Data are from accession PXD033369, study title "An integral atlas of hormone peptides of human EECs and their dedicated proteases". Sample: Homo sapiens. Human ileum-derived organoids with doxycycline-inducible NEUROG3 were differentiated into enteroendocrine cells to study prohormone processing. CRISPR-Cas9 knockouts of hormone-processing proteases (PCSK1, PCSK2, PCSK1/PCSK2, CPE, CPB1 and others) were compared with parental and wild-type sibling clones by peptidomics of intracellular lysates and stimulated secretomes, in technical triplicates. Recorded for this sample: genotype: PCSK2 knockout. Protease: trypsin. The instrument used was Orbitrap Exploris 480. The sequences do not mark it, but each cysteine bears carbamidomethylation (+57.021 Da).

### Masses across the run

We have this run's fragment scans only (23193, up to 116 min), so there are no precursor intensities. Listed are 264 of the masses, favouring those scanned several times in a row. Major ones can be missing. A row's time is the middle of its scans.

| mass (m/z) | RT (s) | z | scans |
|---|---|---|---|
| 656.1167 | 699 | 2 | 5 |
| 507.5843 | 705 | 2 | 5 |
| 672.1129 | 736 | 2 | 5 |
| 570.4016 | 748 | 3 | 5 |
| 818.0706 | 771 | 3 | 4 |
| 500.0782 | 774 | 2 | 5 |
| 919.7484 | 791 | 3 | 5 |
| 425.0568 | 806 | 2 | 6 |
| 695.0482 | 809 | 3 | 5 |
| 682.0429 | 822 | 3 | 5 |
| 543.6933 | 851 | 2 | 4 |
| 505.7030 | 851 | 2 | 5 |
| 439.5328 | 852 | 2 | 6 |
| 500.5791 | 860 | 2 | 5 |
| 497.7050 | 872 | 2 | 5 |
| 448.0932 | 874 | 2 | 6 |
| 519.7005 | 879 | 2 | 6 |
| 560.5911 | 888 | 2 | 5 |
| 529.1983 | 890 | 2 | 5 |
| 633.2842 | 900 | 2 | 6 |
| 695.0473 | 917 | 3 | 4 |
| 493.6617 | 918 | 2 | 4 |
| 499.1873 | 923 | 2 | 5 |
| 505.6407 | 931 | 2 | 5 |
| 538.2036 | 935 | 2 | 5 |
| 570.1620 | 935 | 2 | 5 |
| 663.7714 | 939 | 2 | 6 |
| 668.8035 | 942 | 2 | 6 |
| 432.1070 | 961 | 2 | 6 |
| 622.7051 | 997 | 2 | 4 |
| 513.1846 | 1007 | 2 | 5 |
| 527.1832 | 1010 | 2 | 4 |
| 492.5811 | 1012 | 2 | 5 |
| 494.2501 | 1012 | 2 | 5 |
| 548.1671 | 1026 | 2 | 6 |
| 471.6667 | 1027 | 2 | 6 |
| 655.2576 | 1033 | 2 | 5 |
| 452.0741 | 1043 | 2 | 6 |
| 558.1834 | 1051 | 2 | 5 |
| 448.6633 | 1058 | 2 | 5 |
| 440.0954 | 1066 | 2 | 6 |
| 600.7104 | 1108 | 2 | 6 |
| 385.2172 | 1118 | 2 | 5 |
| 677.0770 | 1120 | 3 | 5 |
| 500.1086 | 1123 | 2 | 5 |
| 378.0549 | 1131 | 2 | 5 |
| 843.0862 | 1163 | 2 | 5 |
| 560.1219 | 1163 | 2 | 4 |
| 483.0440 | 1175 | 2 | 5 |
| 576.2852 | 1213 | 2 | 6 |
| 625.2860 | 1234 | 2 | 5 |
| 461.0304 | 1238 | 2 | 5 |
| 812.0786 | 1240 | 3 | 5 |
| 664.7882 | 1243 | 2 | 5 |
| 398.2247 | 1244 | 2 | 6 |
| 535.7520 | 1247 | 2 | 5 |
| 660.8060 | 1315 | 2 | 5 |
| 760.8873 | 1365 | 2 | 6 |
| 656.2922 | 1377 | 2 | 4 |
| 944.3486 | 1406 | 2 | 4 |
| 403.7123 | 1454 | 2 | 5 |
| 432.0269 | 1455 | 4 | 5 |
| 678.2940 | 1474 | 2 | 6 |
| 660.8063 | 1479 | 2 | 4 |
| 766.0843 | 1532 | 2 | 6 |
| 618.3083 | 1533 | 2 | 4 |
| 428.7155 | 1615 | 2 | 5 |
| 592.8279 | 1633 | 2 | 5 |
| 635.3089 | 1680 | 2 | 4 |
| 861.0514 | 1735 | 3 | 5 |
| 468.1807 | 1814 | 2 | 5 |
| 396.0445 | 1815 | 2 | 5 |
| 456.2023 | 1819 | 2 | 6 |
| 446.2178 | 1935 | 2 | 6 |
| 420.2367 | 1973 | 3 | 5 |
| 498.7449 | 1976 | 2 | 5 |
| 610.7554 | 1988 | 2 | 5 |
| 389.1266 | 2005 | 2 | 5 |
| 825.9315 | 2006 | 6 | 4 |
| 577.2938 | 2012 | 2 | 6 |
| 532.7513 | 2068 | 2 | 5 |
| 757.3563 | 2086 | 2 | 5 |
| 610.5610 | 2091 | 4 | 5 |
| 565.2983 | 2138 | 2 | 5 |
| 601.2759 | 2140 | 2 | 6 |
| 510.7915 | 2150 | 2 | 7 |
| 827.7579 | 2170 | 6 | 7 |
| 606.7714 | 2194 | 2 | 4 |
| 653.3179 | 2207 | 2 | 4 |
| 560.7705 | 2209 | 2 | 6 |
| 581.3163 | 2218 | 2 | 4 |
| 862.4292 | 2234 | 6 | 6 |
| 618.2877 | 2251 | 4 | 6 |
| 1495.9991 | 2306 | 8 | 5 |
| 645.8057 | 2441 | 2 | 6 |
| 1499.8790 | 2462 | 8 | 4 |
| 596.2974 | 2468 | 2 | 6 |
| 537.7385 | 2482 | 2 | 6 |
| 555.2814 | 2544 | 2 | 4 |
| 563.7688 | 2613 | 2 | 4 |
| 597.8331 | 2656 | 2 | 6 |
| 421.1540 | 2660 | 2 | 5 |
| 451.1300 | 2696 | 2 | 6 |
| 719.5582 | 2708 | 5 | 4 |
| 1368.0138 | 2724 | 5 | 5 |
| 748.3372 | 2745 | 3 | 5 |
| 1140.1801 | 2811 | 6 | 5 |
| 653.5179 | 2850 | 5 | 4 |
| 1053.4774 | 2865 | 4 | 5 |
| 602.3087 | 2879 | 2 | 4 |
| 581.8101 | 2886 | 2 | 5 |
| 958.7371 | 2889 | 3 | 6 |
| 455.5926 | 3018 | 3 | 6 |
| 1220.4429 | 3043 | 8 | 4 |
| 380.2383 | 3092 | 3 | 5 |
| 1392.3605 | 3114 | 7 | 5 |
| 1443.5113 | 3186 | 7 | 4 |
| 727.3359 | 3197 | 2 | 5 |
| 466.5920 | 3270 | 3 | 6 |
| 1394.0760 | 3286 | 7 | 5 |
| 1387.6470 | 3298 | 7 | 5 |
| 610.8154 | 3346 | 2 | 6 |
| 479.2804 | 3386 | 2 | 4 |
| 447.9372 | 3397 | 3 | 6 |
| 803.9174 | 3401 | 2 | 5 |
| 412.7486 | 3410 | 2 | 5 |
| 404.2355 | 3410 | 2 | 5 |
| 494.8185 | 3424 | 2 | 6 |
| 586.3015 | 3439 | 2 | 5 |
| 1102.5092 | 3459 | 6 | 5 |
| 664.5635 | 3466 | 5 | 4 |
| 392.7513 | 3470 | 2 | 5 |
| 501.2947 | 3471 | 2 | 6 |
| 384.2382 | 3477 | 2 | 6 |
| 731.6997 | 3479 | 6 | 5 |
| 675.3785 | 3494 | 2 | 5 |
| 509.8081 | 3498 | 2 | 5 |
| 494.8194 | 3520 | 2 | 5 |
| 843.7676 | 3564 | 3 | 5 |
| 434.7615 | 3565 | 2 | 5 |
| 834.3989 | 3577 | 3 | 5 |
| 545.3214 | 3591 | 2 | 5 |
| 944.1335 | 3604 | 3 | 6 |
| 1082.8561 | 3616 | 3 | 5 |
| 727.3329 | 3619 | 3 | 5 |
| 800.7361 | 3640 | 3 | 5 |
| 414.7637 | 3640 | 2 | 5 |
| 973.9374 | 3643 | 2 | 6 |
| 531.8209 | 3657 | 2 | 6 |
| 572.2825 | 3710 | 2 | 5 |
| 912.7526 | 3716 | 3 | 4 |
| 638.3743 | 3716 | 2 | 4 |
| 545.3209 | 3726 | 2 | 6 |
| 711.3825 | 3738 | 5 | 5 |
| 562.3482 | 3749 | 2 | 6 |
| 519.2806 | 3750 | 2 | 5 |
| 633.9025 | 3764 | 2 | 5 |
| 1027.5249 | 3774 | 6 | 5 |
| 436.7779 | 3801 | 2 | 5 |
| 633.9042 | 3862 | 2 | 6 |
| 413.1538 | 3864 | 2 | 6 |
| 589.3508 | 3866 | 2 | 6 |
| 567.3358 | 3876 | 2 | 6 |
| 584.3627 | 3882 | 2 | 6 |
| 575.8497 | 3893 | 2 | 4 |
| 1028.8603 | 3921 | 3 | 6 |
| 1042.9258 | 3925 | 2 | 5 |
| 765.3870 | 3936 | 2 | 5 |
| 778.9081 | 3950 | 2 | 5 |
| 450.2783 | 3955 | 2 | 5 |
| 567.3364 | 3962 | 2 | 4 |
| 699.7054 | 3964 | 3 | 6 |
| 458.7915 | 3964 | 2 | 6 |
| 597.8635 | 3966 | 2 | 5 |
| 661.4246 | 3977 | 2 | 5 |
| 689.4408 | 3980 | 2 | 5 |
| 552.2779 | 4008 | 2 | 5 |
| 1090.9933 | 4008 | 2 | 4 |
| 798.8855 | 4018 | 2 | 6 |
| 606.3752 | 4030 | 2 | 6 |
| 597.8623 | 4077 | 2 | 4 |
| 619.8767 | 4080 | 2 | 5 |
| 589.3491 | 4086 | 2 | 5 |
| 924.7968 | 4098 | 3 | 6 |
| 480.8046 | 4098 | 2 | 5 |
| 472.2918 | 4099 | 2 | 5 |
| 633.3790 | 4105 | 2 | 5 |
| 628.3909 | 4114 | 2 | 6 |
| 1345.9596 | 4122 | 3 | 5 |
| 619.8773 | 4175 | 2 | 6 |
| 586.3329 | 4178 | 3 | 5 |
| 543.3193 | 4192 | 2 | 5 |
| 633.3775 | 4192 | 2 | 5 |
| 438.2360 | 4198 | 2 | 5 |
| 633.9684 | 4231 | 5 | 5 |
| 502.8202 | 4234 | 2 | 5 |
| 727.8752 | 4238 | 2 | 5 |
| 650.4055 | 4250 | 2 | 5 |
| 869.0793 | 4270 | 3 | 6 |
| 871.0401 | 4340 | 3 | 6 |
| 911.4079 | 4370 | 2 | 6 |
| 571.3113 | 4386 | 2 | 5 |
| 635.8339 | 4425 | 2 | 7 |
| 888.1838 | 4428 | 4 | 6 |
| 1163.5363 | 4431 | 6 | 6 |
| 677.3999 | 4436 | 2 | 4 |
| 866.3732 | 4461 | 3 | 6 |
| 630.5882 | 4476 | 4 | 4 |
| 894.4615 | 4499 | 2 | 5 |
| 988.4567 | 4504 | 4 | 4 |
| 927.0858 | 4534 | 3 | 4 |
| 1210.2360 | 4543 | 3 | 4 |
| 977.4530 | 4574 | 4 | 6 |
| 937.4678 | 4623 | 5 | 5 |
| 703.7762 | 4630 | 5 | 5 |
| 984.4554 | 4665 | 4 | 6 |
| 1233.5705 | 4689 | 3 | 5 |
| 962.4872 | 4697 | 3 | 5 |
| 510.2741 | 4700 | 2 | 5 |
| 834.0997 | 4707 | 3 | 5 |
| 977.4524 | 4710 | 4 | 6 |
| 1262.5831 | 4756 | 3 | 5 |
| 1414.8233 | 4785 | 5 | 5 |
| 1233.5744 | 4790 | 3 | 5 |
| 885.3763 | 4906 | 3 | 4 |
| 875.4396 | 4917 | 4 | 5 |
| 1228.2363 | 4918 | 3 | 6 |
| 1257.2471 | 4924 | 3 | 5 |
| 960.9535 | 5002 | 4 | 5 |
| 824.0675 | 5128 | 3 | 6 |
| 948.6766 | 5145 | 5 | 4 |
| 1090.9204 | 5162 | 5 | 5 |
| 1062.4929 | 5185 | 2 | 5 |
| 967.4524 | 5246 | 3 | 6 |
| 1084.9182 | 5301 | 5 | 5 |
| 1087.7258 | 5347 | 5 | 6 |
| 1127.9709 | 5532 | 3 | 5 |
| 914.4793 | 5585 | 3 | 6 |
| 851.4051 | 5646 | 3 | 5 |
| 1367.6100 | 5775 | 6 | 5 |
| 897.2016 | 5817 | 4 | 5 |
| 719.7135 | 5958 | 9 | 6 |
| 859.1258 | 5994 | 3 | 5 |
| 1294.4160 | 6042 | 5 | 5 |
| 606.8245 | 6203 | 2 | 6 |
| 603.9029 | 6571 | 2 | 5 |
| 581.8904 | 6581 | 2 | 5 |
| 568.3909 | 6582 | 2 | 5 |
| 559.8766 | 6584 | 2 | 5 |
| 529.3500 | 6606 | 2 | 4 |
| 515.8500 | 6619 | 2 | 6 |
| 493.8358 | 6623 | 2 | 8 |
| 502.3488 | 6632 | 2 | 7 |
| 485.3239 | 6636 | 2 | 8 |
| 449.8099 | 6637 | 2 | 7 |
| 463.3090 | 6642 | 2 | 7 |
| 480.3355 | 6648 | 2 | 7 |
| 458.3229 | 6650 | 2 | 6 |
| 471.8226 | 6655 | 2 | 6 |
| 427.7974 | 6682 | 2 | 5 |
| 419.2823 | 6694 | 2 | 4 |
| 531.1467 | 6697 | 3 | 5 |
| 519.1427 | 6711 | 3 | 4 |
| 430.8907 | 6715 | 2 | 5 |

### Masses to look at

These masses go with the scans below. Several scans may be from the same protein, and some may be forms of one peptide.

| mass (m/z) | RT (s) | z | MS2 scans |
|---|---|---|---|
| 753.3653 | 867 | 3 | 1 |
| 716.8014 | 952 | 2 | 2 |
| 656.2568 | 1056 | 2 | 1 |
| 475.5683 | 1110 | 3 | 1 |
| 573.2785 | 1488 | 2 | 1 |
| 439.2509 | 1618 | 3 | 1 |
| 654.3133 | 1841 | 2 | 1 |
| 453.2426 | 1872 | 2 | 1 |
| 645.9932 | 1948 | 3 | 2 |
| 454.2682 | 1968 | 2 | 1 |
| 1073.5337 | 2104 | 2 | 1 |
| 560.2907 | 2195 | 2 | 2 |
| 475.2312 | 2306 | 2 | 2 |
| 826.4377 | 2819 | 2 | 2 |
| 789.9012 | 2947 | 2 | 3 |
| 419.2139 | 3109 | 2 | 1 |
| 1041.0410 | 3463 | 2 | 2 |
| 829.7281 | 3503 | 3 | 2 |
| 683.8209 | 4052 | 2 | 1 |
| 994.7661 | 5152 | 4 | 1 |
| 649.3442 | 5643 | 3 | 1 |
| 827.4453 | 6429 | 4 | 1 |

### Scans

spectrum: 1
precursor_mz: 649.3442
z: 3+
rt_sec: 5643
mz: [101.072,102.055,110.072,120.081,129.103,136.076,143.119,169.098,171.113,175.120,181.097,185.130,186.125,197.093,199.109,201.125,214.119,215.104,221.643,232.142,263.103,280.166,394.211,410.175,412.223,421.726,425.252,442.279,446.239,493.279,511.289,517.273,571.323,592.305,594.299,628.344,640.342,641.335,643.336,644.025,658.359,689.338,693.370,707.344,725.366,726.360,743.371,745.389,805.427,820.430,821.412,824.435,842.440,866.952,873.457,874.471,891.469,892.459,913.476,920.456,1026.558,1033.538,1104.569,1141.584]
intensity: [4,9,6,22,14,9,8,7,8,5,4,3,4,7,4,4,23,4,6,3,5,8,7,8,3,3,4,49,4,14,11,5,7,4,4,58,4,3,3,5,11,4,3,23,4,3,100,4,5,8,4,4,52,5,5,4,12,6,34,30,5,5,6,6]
Interpretation: VNPTVFFDIAVDGEPLGR [high, 99%]
Protein: Peptidyl-prolyl cis-trans isomerase A (PPIA, P62937)
Fragment ions:
743.37 y(7)
628.34 y(6)
842.44 y(8)
442.28 y(4)
913.48 y(9)
920.46 b(8)
214.12 b(2)
707.34 int(PTVFFD)
120.08 imm(F)
493.28 b(5)-H2O
511.29 b(5)
658.36 b(6)
102.06 imm(E)
410.18 int(FFD)
143.12 int(AV-CO)
171.11 int(AV)
571.32 y(5)
394.21 b(4)-H2O
197.09 b(2)-NH3
221.64 y(4)++
1104.57 b(10)
892.46 a(8)
1141.58 y(11)
1033.54 b(9)
263.10 int(FD)
1026.56 y(10)
866.95 y(16)++
805.43 b(7)
175.12 y(1)
201.13 int(TV)
181.10 int(PT-H2O)
640.34 b(6)-H2O
186.13 a(2)
425.25 y(4)-NH3
199.11 int(PT)
215.10 int(VD)
725.37 y(7)-H2O
824.44 y(8)-H2O
412.22 b(4)
421.73 y(8)++
232.14 y(2)
641.34 b(6)-NH3
643.34 parent-H2O+++
185.13 int(IA)

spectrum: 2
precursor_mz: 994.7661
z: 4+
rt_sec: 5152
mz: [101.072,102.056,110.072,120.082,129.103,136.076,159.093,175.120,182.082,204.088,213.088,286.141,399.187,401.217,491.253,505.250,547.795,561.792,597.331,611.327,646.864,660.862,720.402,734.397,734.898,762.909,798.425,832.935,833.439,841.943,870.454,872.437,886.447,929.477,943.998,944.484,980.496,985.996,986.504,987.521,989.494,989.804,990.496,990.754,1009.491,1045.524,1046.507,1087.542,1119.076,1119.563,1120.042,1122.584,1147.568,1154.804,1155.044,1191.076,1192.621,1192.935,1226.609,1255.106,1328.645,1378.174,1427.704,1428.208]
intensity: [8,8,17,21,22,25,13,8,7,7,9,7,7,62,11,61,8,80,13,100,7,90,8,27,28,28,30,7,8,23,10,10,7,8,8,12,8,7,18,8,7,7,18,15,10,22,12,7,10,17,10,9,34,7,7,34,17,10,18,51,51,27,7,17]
Interpretation: (ac)-ATEQRPFHLVVFGASGFTGQFVTEEVAREQVDPER [fairly high, 90%]
Protein: Saccharopine dehydrogenase-like oxidoreductase (SCCPDH, Q8NBX0)
Fragment ions:
611.33 b(10)++
660.86 b(11)++
561.79 b(9)++
401.22 y(3)
505.25 b(8)++
1328.65 y(24)++
1255.11 y(23)++
1147.57 y(20)++
1191.08 y(21)++
798.43 b(14)++
734.90 b(12)++ isotope
762.91 b(13)++
1378.17 y(25)++
734.40 b(12)++
841.94 b(15)++
1045.52 y(18)++
120.08 imm(F)
1226.61 y(22)++
990.50 parent-NH3++++
110.07 imm(H)
1428.21 y(26)++ isotope
990.75 parent-NH3++++ isotope
1009.49 b(8)
872.44 b(7)
870.45 b(16)++
1122.58 b(9)
213.09 int(DP)
102.06 imm(E)
833.44 b(15)-H2O++ isotope
175.12 y(1)
101.07 imm(Q)
944.00 b(17)++
1427.70 y(26)++
832.94 b(15)-H2O++
986.00 b(18)-NH3++

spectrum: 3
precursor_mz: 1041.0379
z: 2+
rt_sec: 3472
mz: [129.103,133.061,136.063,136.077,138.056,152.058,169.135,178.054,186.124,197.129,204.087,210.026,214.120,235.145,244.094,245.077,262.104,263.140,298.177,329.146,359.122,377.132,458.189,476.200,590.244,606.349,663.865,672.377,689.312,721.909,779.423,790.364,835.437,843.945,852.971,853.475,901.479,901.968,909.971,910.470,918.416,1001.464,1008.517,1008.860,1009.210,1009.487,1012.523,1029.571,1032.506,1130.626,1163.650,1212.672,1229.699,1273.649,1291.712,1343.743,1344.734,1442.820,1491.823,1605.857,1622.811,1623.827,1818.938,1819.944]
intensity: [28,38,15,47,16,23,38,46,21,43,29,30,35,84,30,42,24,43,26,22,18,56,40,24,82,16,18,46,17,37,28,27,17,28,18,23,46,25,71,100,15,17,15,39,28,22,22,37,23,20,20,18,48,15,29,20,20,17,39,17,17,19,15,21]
Interpretation: YVPVTTFKNLQTVNVDEN [high, 99%]
Protein: Large ribosomal subunit protein eL31 (RPL31, P62899)
Fragment ions:
910.47 y(16)++ isotope
235.15 a(2)
590.24 y(5)
909.97 y(16)++
377.13 y(3)
136.08 imm(Y)
901.48 b(16)-H2O++
197.13 int(VP)
263.14 b(2)
245.08 y(2)-NH3
458.19 y(4)-H2O
1491.82 b(13)
169.14 int(VP-CO)
133.06 y(1)
214.12 int(VN)
244.09 y(2)-H2O
1291.71 b(11)
790.36 y(7)
298.18 int(PVT)
901.97 b(16)-NH3++
476.20 y(4)
262.10 y(2)
853.48 b(15)++ isotope
329.15 int(NVD)
1819.94 b(16)
186.12 int(VN-CO)
1163.65 b(10)
1623.83 y(14) isotope
852.97 b(15)++
359.12 y(3)-H2O
1605.86 b(14)
1622.81 y(14)
689.31 y(6)
918.42 y(8)
1273.65 y(11)
1818.94 y(16)

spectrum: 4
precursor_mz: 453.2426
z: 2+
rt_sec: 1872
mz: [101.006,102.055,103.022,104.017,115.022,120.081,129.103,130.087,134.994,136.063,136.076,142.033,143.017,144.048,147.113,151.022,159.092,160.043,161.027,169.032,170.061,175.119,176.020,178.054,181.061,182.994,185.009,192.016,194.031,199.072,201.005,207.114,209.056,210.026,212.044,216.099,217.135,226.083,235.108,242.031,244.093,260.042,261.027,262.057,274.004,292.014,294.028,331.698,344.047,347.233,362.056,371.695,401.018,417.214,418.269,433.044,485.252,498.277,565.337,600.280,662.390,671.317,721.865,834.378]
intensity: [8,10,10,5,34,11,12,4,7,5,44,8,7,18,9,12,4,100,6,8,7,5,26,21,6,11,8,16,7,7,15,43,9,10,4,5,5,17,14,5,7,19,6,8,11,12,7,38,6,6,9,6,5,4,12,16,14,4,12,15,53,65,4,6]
Interpretation: ENPFATVK [high, 99%]
Protein: BAR/IMD domain-containing adapter protein 2-like 1 (BAIAP2L1, Q9UHR4)
Fragment ions:
662.39 y(6)
331.70 y(6)++
226.08 b(2)-H2O
565.34 y(5)
129.10 y(1)-H2O
418.27 y(4)
120.08 imm(F)
102.06 a(1)
147.11 y(1)
244.09 b(2)
347.23 y(3)
216.10 a(2)
130.09 y(1)-NH3
417.21 int(PFAT)

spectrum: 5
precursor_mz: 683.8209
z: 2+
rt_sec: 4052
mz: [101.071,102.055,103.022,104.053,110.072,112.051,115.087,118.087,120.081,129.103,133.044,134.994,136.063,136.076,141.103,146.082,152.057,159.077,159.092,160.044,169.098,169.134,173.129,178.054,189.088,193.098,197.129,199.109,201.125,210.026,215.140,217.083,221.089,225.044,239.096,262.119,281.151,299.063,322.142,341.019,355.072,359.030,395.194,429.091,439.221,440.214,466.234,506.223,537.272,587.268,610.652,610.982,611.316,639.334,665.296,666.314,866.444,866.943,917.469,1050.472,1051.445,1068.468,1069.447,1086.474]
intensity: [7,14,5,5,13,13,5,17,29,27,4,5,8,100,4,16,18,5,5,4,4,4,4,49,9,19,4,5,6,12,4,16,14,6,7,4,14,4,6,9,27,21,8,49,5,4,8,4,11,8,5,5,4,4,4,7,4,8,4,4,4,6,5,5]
Interpretation: SEFNSYSLTGYV [fairly high, 90%]
Protein: Claudin-2 (CLDN2, P57739)
Fragment ions:
136.08 imm(Y)
120.08 imm(F)
118.09 y(1)
217.08 b(2)
102.06 imm(E)
281.15 y(2)
189.09 a(2)
322.14 int(TGY)
1068.47 b(10)-H2O
439.22 y(4)
1069.45 b(10)-NH3
1086.47 b(10)
639.33 y(6)

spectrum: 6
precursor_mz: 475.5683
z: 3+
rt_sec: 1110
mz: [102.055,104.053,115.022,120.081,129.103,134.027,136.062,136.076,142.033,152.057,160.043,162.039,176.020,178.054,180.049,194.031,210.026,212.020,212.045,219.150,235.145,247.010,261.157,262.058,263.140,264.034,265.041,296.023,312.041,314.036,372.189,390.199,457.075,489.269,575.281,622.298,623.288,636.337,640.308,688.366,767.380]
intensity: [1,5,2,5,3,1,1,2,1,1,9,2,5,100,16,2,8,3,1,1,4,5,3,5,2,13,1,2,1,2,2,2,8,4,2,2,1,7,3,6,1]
Interpretation: EQKGQSMFVENK [fairly high, 90%]
Protein: G-protein coupled receptor family C group 5 member C (GPRC5C, Q9NQ84)
Fragment ions:
636.34 y(5)
120.08 imm(F)
104.05 imm(M)
489.27 y(4)
129.10 y(1)-H2O
261.16 y(2)
640.31 b(6)-H2O
390.20 y(3)
372.19 y(3)-H2O
102.06 a(1)
767.38 y(6)

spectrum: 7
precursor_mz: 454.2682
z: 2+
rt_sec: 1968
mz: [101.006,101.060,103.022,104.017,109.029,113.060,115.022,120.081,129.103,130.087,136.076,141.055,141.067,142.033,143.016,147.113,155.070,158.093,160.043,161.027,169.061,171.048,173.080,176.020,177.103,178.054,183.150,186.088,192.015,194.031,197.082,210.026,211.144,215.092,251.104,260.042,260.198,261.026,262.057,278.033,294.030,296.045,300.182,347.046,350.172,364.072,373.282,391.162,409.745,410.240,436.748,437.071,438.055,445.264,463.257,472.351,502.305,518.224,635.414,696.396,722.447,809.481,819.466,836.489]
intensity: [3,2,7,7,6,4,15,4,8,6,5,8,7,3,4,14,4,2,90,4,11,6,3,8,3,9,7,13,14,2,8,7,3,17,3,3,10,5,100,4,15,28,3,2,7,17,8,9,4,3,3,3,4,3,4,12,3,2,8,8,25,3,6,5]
Interpretation: ANSLYVIK [fairly high, 95%]
Protein: Dynein axonemal heavy chain 7 (DNAH7, Q8WXX0)
Fragment ions:
722.45 y(6)
147.11 y(1)
186.09 b(2)
169.06 b(2)-NH3
260.20 y(2)
635.41 y(5)
129.10 y(1)-H2O
819.47 y(7)-NH3
130.09 y(1)-NH3
136.08 imm(Y)
836.49 y(7)
409.75 y(7)-H2O++
445.26 parent-H2O++
410.24 y(7)-NH3++
158.09 a(2)

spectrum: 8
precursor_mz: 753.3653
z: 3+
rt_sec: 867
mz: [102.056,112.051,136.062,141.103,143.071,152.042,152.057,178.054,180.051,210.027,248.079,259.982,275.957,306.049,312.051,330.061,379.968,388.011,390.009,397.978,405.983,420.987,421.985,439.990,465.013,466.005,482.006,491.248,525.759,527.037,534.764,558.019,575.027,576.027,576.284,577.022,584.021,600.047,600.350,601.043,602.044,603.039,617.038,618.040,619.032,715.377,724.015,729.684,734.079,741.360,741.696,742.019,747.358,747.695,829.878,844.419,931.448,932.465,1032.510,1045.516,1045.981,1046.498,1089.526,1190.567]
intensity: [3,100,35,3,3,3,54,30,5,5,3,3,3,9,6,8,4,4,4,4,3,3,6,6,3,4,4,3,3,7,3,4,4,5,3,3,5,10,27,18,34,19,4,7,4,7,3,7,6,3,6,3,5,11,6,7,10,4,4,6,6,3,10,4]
Interpretation: APNSQRVNNSTGTSEDPSLQR [fairly high, 90%]
Protein: BAR/IMD domain-containing adapter protein 2-like 1 (BAIAP2L1, Q9UHR4)
Fragment ions:
600.35 y(5)
747.70 parent-NH3+++
1089.53 y(10)
931.45 y(8)
715.38 y(6)
729.68 y(20)+++
844.42 y(7)
1045.52 y(19)++
829.88 b(16)++
747.36 parent-H2O+++
1032.51 y(9)
1190.57 y(11)
534.76 b(10)++
102.06 imm(E)
525.76 b(10)-H2O++
141.10 a(2)
576.28 b(11)-H2O++
491.25 b(9)++

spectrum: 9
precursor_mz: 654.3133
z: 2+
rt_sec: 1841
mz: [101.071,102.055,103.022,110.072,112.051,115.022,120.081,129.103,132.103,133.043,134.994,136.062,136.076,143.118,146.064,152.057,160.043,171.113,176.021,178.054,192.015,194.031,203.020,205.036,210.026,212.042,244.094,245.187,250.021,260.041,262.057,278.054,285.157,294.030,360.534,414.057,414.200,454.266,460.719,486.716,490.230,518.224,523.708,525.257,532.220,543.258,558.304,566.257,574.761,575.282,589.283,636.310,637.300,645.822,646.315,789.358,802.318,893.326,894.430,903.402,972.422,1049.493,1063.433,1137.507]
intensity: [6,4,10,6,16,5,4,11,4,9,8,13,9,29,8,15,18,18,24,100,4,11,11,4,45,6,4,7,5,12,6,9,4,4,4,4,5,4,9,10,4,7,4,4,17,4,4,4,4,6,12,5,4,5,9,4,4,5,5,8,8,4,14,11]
Interpretation: AVNEKSCNCLL [high, 99%]
Protein: Alpha-enolase (ENO1, P06733)
Fragment ions:
143.12 a(2)
171.11 b(2)
532.22 b(9)++
1063.43 b(9)
1137.51 y(9)
133.04 imm(C(cam))
903.40 b(8)
245.19 y(2)
414.20 b(4)
102.06 imm(E)
132.10 y(1)
285.16 b(3)
523.71 b(9)-NH3++
789.36 b(7)

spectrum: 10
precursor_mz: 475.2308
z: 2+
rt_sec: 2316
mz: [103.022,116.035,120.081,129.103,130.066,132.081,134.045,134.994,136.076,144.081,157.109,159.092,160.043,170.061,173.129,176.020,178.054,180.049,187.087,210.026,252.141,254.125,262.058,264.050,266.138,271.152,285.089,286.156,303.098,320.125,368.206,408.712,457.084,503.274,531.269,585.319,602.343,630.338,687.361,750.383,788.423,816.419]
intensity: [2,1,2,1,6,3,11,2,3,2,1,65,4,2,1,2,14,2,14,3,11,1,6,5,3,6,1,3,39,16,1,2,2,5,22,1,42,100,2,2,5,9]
Interpretation: RNPYVWD [high, 98%]
Protein: G-protein coupled receptor family C group 5 member C (GPRC5C, Q9NQ84)
Fragment ions:
630.34 b(5)
159.09 imm(W)
602.34 a(5)
531.27 b(4)
320.13 y(2)
134.05 y(1)
816.42 b(6)
271.15 b(2)
788.42 a(6)
503.27 a(4)
136.08 imm(Y)
286.16 int(VW)
266.14 b(4)++
408.71 b(6)++
368.21 b(3)
116.04 y(1)-H2O
254.13 b(2)-NH3

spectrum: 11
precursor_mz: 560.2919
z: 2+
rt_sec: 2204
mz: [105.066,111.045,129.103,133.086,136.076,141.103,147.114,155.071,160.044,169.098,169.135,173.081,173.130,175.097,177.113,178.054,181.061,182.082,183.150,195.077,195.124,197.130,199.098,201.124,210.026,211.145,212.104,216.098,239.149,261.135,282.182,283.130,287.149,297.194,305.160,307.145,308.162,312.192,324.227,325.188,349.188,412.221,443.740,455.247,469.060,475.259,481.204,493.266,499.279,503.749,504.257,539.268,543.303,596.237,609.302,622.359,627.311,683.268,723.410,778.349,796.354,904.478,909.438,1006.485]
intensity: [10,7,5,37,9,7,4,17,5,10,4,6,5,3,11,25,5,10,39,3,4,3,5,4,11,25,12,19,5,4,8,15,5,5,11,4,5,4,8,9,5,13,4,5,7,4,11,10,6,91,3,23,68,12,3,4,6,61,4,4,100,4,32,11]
Interpretation: SQPVSQPLTY [medium, 80%] or anything else [very low, 20%]
Protein: Epidermal growth factor receptor kinase substrate 8-like protein 2 (EPS8L2, Q9H6S3), if the peptide is right
Fragment ions:
216.10 b(2)
283.13 y(2)
412.22 b(4)
182.08 y(1)
493.27 y(4)
136.08 imm(Y)
627.31 b(6)
904.48 y(8)
475.26 y(4)-H2O
609.30 b(6)-H2O

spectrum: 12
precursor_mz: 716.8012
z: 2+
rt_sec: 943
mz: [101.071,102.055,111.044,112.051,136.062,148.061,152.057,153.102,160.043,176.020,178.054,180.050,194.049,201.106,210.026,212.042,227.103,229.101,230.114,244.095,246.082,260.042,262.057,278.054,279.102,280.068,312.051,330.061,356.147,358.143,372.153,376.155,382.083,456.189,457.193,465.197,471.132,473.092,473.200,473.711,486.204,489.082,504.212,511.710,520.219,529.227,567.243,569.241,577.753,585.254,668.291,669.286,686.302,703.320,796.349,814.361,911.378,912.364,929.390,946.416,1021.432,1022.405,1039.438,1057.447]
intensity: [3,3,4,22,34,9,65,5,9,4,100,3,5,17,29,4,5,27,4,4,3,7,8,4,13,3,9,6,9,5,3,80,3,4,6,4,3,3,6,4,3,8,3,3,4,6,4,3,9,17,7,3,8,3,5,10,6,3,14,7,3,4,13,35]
Interpretation: PEETQTQDQPME [high, 99%]
Protein: Heat shock protein HSP 90-alpha (HSP90AA1, P07900) (or a close relative)
Fragment ions:
376.16 y(3)
1057.45 b(9)
585.25 b(5)
929.39 b(8)
1039.44 b(9)-H2O
279.10 y(2)
814.36 b(7)
356.15 b(3)
148.06 y(1)
686.30 b(6)
668.29 b(6)-H2O
911.38 b(8)-H2O
457.19 b(4)
473.20 int(QTQD)
227.10 b(2)
358.14 y(3)-H2O
796.35 b(7)-H2O
567.24 b(5)-H2O
372.15 int(QDQ)
102.06 imm(E)
912.36 b(8)-NH3
486.20 y(4)-H2O
101.07 imm(Q)
504.21 y(4)

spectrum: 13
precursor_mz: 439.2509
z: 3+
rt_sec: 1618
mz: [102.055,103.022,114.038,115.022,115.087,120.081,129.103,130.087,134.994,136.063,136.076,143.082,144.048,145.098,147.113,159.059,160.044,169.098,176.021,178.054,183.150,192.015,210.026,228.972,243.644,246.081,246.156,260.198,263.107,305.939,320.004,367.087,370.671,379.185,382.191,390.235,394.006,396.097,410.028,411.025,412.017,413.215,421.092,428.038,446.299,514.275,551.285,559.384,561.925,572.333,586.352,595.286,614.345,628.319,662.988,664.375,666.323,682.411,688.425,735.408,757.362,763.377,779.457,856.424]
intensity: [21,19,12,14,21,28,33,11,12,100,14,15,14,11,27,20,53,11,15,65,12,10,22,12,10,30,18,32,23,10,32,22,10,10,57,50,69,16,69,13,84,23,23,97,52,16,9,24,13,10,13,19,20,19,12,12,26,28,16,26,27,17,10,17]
Interpretation: TARNANELSVLK [high, 99%]
Protein: Epidermal growth factor receptor kinase substrate 8-like protein 2 (EPS8L2, Q9H6S3)
Fragment ions:
446.30 y(4)
129.10 y(1)-H2O
260.20 y(2)
147.11 y(1)
757.36 b(7)
559.38 y(5)
102.06 imm(E)
628.32 b(6)
688.43 y(6)
514.28 b(5)
130.09 y(1)-NH3
145.10 a(2)
379.19 b(7)++
370.67 b(7)-NH3++
572.33 y(10)++

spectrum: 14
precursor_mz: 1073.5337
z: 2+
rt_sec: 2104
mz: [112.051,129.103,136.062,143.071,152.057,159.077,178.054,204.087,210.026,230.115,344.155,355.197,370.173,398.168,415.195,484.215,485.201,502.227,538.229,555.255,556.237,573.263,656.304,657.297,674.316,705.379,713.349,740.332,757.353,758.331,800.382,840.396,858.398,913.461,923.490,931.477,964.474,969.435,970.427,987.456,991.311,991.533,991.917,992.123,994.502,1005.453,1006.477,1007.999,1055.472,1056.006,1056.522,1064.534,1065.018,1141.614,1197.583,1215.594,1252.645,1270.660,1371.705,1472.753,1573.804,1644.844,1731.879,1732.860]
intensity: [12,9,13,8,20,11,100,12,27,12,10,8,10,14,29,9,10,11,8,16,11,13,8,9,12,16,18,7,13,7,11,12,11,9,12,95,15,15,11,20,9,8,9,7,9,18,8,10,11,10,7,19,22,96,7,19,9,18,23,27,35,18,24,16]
Interpretation: SAANASATTTEPLPEKTQESL [high, 99%]
Protein: Isoform 2 of Tumor protein D52 (TPD52, P55327-2) (or a close relative)
Fragment ions:
1141.61 y(10)
931.48 y(8)
1573.80 y(14)
415.20 b(5)
1472.75 y(13)
1731.88 y(16)
1371.71 y(12)
1065.02 parent-NH3++
1064.53 parent-H2O++
1215.59 b(13)
1644.84 y(15)
1005.45 b(11)
713.35 int(PEKTQE)
1270.66 y(11)
705.38 y(6)
555.26 b(7)-H2O
964.47 b(19)++
398.17 b(5)-NH3
757.35 b(9)-H2O
573.26 b(7)
230.12 b(3)
674.32 b(8)
502.23 b(6)
556.24 b(7)-NH3
159.08 b(2)
858.40 b(10)-H2O
344.16 b(4)
485.20 b(6)-NH3
994.50 y(19)++
1252.65 y(11)-H2O
484.22 b(6)-H2O
913.46 y(8)-H2O
656.30 b(8)-H2O
355.20 int(PEK)
758.33 b(9)-NH3
1197.58 b(13)-H2O

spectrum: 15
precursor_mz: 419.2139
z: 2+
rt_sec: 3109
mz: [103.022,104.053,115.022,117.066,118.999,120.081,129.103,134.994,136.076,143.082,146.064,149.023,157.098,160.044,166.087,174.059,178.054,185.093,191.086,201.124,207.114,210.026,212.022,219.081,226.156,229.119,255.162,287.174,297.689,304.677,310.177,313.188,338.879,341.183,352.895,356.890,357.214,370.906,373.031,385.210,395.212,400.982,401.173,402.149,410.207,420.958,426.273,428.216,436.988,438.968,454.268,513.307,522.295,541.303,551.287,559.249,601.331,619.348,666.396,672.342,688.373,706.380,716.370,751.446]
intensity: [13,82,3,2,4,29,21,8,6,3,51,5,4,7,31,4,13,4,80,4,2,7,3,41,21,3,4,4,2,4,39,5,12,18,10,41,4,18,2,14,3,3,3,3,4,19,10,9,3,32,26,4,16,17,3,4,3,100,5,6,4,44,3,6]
Interpretation: MSPKDLF [high, 98%]
Protein: Epidermal growth factor receptor kinase substrate 8-like protein 2 (EPS8L2, Q9H6S3)
Fragment ions:
619.35 y(5)
104.05 imm(M)
191.09 a(2)
706.38 y(6)
219.08 b(2)
310.18 y(5)++
166.09 y(1)
120.08 imm(F)
454.27 int(PKDL)
226.16 int(PK)
341.18 int(PKD)
522.30 y(4)
428.22 int(SPKD)
672.34 b(6)
313.19 int(SPK)
201.12 int(DL-CO)
410.21 parent-H2O++
688.37 y(6)-H2O
157.10 int(SP-CO)
185.09 int(SP)
357.21 int(KDL)
601.33 y(5)-H2O
229.12 int(DL)

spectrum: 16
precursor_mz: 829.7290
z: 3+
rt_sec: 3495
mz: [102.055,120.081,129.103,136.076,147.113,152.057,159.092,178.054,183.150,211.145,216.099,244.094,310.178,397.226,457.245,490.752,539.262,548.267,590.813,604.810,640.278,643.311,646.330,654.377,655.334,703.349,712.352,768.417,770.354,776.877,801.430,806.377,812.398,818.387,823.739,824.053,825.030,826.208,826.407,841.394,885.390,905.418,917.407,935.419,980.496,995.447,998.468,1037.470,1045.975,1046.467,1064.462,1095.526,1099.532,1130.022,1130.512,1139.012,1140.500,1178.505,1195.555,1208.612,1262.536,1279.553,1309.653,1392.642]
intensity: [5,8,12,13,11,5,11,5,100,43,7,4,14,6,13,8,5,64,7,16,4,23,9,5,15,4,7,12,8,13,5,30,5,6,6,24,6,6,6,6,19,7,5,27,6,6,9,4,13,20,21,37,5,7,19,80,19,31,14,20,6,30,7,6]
Interpretation: PIWTRNPDDITNEEYGEFYK [high, 99%]
Protein: Heat shock protein HSP 90-alpha (HSP90AA1, P07900)
Fragment ions:
183.15 a(2)
1139.01 y(18)++
548.27 b(9)++
211.15 b(2)
1095.53 b(9)
1178.51 y(9)
1279.55 y(10)
806.38 y(6)
935.42 y(7)
824.05 parent-NH3+++
643.31 y(5)
1064.46 y(8)
1208.61 b(10)
604.81 b(10)++
655.33 b(11)++
310.18 y(2)
1195.56 y(19)++
1045.98 y(17)++
776.88 b(13)++
457.25 y(3)
136.08 imm(Y)
129.10 y(1)-H2O
768.42 b(6)
159.09 imm(W)
147.11 y(1)
646.33 b(11)-H2O++
120.08 imm(F)
490.75 b(8)++
712.35 b(12)++
1309.65 b(11)
216.10 int(TN)
841.39 b(14)++
1392.64 y(11)
980.50 b(8)
397.23 b(3)
1262.54 y(10)-NH3
995.45 y(16)++
102.06 imm(E)
654.38 b(5)
539.26 b(9)-H2O++
640.28 y(10)++
703.35 b(12)-H2O++
244.09 int(NE)

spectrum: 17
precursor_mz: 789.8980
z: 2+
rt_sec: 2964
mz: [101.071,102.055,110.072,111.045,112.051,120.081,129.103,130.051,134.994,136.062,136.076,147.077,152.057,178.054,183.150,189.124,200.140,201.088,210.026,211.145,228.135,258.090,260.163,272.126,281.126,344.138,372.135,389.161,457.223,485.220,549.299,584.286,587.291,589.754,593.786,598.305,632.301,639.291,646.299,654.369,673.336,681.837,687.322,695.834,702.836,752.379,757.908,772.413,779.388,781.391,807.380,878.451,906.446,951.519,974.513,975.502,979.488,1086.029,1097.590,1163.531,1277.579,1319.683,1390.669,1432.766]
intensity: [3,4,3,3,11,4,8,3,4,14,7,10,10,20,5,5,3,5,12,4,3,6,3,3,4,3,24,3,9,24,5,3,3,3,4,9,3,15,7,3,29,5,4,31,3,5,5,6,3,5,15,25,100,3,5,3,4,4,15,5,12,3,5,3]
Interpretation: SRSGQAGYVPCNILG [high, 99%]
Protein: Epidermal growth factor receptor kinase substrate 8-like protein 2 (EPS8L2, Q9H6S3)
Fragment ions:
906.45 b(9)
695.83 b(13)++
673.34 y(6)
878.45 a(9)
485.22 int(PCNI)
372.14 int(PCN)
639.29 b(12)++
807.38 b(8)
1277.58 b(12)
598.31 int(PCNIL)
136.08 imm(Y)
258.09 int(PC)
772.41 y(7)
189.12 y(2)
752.38 b(14)++
1163.53 b(11)
1390.67 b(13)
687.32 b(13)-NH3++
587.29 b(6)
200.14 int(NI-CO)
228.14 int(NI)
779.39 a(8)
101.07 imm(Q)

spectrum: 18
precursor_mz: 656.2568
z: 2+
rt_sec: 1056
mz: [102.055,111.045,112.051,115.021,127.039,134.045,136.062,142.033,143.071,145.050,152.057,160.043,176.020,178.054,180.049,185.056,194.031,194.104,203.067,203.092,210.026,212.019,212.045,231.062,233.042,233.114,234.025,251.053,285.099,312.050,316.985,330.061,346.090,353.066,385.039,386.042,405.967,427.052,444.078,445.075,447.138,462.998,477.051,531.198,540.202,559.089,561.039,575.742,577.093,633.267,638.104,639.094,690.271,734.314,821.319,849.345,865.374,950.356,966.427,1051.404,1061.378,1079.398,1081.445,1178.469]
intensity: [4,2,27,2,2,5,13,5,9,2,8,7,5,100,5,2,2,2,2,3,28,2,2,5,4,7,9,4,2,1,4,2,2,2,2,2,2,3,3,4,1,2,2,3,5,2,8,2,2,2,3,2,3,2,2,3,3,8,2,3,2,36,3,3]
Interpretation: DDDTSRMEEVD [high, 99%]
Protein: Heat shock protein HSP 90-alpha (HSP90AA1, P07900)
Fragment ions:
1079.40 b(9)
950.36 b(8)
233.11 y(2)
134.05 y(1)
231.06 b(2)
540.20 b(9)++
102.06 imm(E)
1081.45 y(9)
1051.40 a(9)
865.37 y(7)
690.27 b(6)
531.20 b(9)-H2O++
1178.47 b(10)
203.07 a(2)
821.32 b(7)
346.09 b(3)
966.43 y(8)
447.14 b(4)

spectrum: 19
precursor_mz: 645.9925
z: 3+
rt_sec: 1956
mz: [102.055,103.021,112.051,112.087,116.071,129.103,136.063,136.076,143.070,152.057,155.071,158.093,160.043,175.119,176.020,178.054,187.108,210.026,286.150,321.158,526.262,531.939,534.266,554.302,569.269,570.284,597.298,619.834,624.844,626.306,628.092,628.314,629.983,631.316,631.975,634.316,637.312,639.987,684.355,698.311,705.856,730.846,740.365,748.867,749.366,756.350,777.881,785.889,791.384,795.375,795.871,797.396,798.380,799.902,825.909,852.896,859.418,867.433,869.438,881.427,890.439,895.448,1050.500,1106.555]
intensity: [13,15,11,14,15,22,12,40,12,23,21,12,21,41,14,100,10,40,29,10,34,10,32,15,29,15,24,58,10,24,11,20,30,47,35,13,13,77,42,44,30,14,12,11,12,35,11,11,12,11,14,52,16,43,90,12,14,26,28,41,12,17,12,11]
Interpretation: (ac)-SRGPEEVNRLTESTYR [high, 99%]
Protein: BAR/IMD domain-containing adapter protein 2-like 1 (BAIAP2L1, Q9UHR4)
Fragment ions:
825.91 y(14)++
639.99 parent-H2O+++
619.83 y(10)++
797.40 y(13)++
698.31 b(6)
799.90 b(14)++
684.36 y(11)++
175.12 y(1)
881.43 b(15)++
136.08 imm(Y)
756.35 y(6)
526.26 y(4)
534.27 b(9)++
705.86 b(12)++
286.15 b(2)
569.27 b(5)
869.44 y(7)
895.45 y(15)-NH3++
570.28 y(9)++
112.09 imm(R-NH3)
102.06 a(1)
1050.50 b(9)-NH3
740.37 b(13)-H2O++
791.38 b(14)-NH3++
158.09 y(1)-NH3
749.37 b(13)++
748.87 y(12)++
321.16 y(2)-NH3

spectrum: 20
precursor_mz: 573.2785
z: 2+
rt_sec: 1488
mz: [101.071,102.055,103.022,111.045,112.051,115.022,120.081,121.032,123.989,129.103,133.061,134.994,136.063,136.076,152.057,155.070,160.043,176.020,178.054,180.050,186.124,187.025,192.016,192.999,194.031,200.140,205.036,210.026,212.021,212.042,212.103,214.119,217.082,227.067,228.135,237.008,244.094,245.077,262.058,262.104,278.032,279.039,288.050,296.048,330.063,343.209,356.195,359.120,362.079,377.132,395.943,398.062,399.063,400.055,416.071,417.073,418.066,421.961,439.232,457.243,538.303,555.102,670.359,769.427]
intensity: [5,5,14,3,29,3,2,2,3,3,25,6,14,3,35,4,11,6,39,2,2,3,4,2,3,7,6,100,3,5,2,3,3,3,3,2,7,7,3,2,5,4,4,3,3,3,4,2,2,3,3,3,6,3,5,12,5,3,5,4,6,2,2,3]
Compared with scan 3, the neutral mass is about 935.52 Da lighter. Shared peaks include scan 3's y(1), y(2) and y(3). Moved by the same mass: scan 3's b(10) to 228.14 (b(2) here), b(11) to 356.20 (b(3) here).
Interpretation: NLQTVNVDEN [high, 99%]
Protein: Large ribosomal subunit protein eL31 (RPL31, P62899)
Fragment ions:
133.06 y(1)
244.09 y(2)-H2O
245.08 y(2)-NH3
200.14 a(2)
538.30 b(5)-H2O
439.23 b(4)-H2O
102.06 imm(E)
101.07 imm(Q)
356.20 b(3)
457.24 b(4)
377.13 y(3)
769.43 b(7)
228.14 b(2)
359.12 y(3)-H2O
670.36 b(6)
262.10 y(2)

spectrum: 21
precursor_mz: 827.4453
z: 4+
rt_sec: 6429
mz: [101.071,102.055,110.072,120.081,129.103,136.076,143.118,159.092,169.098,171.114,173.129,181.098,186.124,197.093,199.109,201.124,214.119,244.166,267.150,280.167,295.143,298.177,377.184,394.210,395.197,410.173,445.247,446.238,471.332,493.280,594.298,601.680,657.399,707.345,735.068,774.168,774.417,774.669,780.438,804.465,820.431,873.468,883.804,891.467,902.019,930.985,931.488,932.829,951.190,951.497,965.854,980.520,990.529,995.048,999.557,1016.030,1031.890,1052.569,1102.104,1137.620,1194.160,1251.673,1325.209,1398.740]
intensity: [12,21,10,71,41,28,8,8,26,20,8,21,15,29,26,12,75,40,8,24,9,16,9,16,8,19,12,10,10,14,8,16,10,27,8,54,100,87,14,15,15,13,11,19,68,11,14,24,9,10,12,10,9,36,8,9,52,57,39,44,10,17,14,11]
Compared with scan 1, this peptide measures about 1360.74 Da heavier. Recurring here: that scan's b(2). Shifted by that mass, divided by the ion's charge: scan 1's y(4)++ to 902.02 (y(16)++ here), y(8)++ to 1102.10 (y(20)++ here).
Interpretation: VNPTVFFDIAVDGEPLGRVSFELFADKVPK [high, 99%]
Protein: Peptidyl-prolyl cis-trans isomerase A (PPIA, P62937)
Fragment ions:
774.42 y(28)++++ isotope
774.67 y(28)++++ 2nd isotope
214.12 b(2)
120.08 imm(F)
902.02 y(16)++
1052.57 y(19)++
774.17 y(28)++++
1031.89 y(28)+++
1137.62 y(21)++
129.10 y(1)-H2O
244.17 y(2)
1102.10 y(20)++
995.05 y(18)++
197.09 b(2)-NH3
707.35 int(PTVFFD)
199.11 int(PT)
280.17 int(PTV-H2O)
932.83 y(25)+++
102.06 imm(E)
181.10 int(PT-H2O)
171.11 int(AV)
410.17 int(FFD)
1251.67 y(23)++
601.68 y(16)+++
298.18 int(PTV)
394.21 b(4)-H2O
186.12 a(2)
804.47 y(7)
493.28 b(5)-H2O
1325.21 y(24)++
201.12 int(TV)
965.85 y(26)+++
445.25 int(PTVF)
883.80 y(24)+++
1398.74 y(25)++
657.40 y(6)
471.33 y(4)
1194.16 y(22)++
295.14 int(FF)
267.15 int(FF-CO)
143.12 int(AV-CO)
735.07 y(20)+++
395.20 b(4)-NH3
173.13 int(TV-CO)

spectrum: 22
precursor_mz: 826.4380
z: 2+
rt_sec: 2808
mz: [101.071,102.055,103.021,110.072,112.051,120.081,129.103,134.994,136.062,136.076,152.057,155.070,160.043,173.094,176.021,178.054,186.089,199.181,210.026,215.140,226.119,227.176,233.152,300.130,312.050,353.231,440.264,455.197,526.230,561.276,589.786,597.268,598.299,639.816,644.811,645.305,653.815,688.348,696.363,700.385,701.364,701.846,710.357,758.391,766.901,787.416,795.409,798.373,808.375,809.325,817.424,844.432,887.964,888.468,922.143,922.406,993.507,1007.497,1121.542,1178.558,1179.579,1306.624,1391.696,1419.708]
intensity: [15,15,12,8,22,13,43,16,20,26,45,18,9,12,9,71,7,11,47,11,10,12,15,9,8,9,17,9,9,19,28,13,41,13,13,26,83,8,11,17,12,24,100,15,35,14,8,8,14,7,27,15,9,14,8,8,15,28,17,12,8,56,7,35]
Interpretation: RPVSPYSGYNGQLLT [high, 99%]
Protein: G-protein coupled receptor family C group 5 member C (GPRC5C, Q9NQ84)
Fragment ions:
710.36 b(13)++
653.82 b(12)++
1306.62 b(12)
766.90 b(14)++
1419.71 b(13)
1007.50 b(9)
589.79 b(11)++
817.42 parent-H2O++
645.31 b(12)-NH3++
136.08 imm(Y)
701.85 b(13)-NH3++
561.28 b(10)++
700.39 b(6)
1121.54 b(10)
440.26 b(4)
758.39 b(14)-NH3++
102.06 y(1)-H2O
101.07 imm(Q)
233.15 y(2)
844.43 b(8)
787.42 b(7)
644.81 b(12)-H2O++
1178.56 b(11)
227.18 int(LL)
199.18 int(LL-CO)
215.14 y(2)-H2O
300.13 int(NGQ)
353.23 b(3)
186.09 int(GQ)

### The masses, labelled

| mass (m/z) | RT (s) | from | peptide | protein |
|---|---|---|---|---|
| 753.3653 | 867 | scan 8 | APNSQRVNNSTGTSEDPSLQR | BAIAP2L1 |
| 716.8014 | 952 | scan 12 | PEETQTQDQPME | HSP90AA1 (or a close relative) |
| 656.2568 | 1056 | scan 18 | DDDTSRMEEVD | HSP90AA1 |
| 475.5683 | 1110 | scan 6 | EQKGQSMFVENK | GPRC5C |
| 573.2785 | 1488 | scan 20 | NLQTVNVDEN | RPL31 |
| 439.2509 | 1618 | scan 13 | TARNANELSVLK | EPS8L2 |
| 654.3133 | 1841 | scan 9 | AVNEKSCNCLL | ENO1 |
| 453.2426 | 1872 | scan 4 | ENPFATVK | BAIAP2L1 |
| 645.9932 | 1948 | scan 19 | (ac)-SRGPEEVNRLTESTYR | BAIAP2L1 |
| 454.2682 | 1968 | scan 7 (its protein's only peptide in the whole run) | ANSLYVIK | DNAH7 (rests on one peptide) |
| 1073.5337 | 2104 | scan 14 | SAANASATTTEPLPEKTQESL | TPD52 (or a close relative) |
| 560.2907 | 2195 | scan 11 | SQPVSQPLTY (uncertain) | EPS8L2, if the peptide is right |
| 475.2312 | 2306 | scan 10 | RNPYVWD | GPRC5C |
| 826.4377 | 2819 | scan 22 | RPVSPYSGYNGQLLT | GPRC5C |
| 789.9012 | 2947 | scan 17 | SRSGQAGYVPCNILG | EPS8L2 |
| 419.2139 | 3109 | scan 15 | MSPKDLF | EPS8L2 |
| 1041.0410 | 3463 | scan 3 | YVPVTTFKNLQTVNVDEN | RPL31 |
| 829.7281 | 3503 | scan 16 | PIWTRNPDDITNEEYGEFYK | HSP90AA1 |
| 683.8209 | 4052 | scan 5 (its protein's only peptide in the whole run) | SEFNSYSLTGYV | CLDN2 (rests on one peptide) |
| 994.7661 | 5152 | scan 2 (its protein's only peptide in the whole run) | (ac)-ATEQRPFHLVVFGASGFTGQFVTEEVAREQVDPER | SCCPDH (rests on one peptide) |
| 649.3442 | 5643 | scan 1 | VNPTVFFDIAVDGEPLGR | PPIA |
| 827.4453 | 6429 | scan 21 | VNPTVFFDIAVDGEPLGRVSFELFADKVPK | PPIA |

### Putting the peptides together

- Scans 1 and 21: 2 peptides of Peptidyl-prolyl cis-trans isomerase A (PPIA, P62937). These scans cover residues 2-31 of its 165 residues.
- Scans 3 and 20: 2 peptides of Large ribosomal subunit protein eL31 (RPL31, P62899). These scans cover residues 108-125 of its 125 residues.
- Scans 4, 8 and 19: 3 peptides of BAR/IMD domain-containing adapter protein 2-like 1 (BAIAP2L1, Q9UHR4). These scans cover residues 2-17, 308-328 and 489-496 of its 511 residues.
- Scans 6, 10 and 22: 3 peptides of G-protein coupled receptor family C group 5 member C (GPRC5C, Q9NQ84). These scans cover residues 330-341, 353-367 and 435-441 of its 441 residues.
- Scans 12, 16 and 18: 3 peptides of Heat shock protein HSP 90-alpha (HSP90AA1, P07900). These scans cover residues 2-13, 295-314 and 722-732 of its 732 residues. 1 of the peptides could also come from a close relative.
- Scans 13, 15 and 17: 3 peptides of Epidermal growth factor receptor kinase substrate 8-like protein 2 (EPS8L2, Q9H6S3). These scans cover residues 27-33, 504-515 and 533-547 of its 715 residues. Scan 11 may belong here too.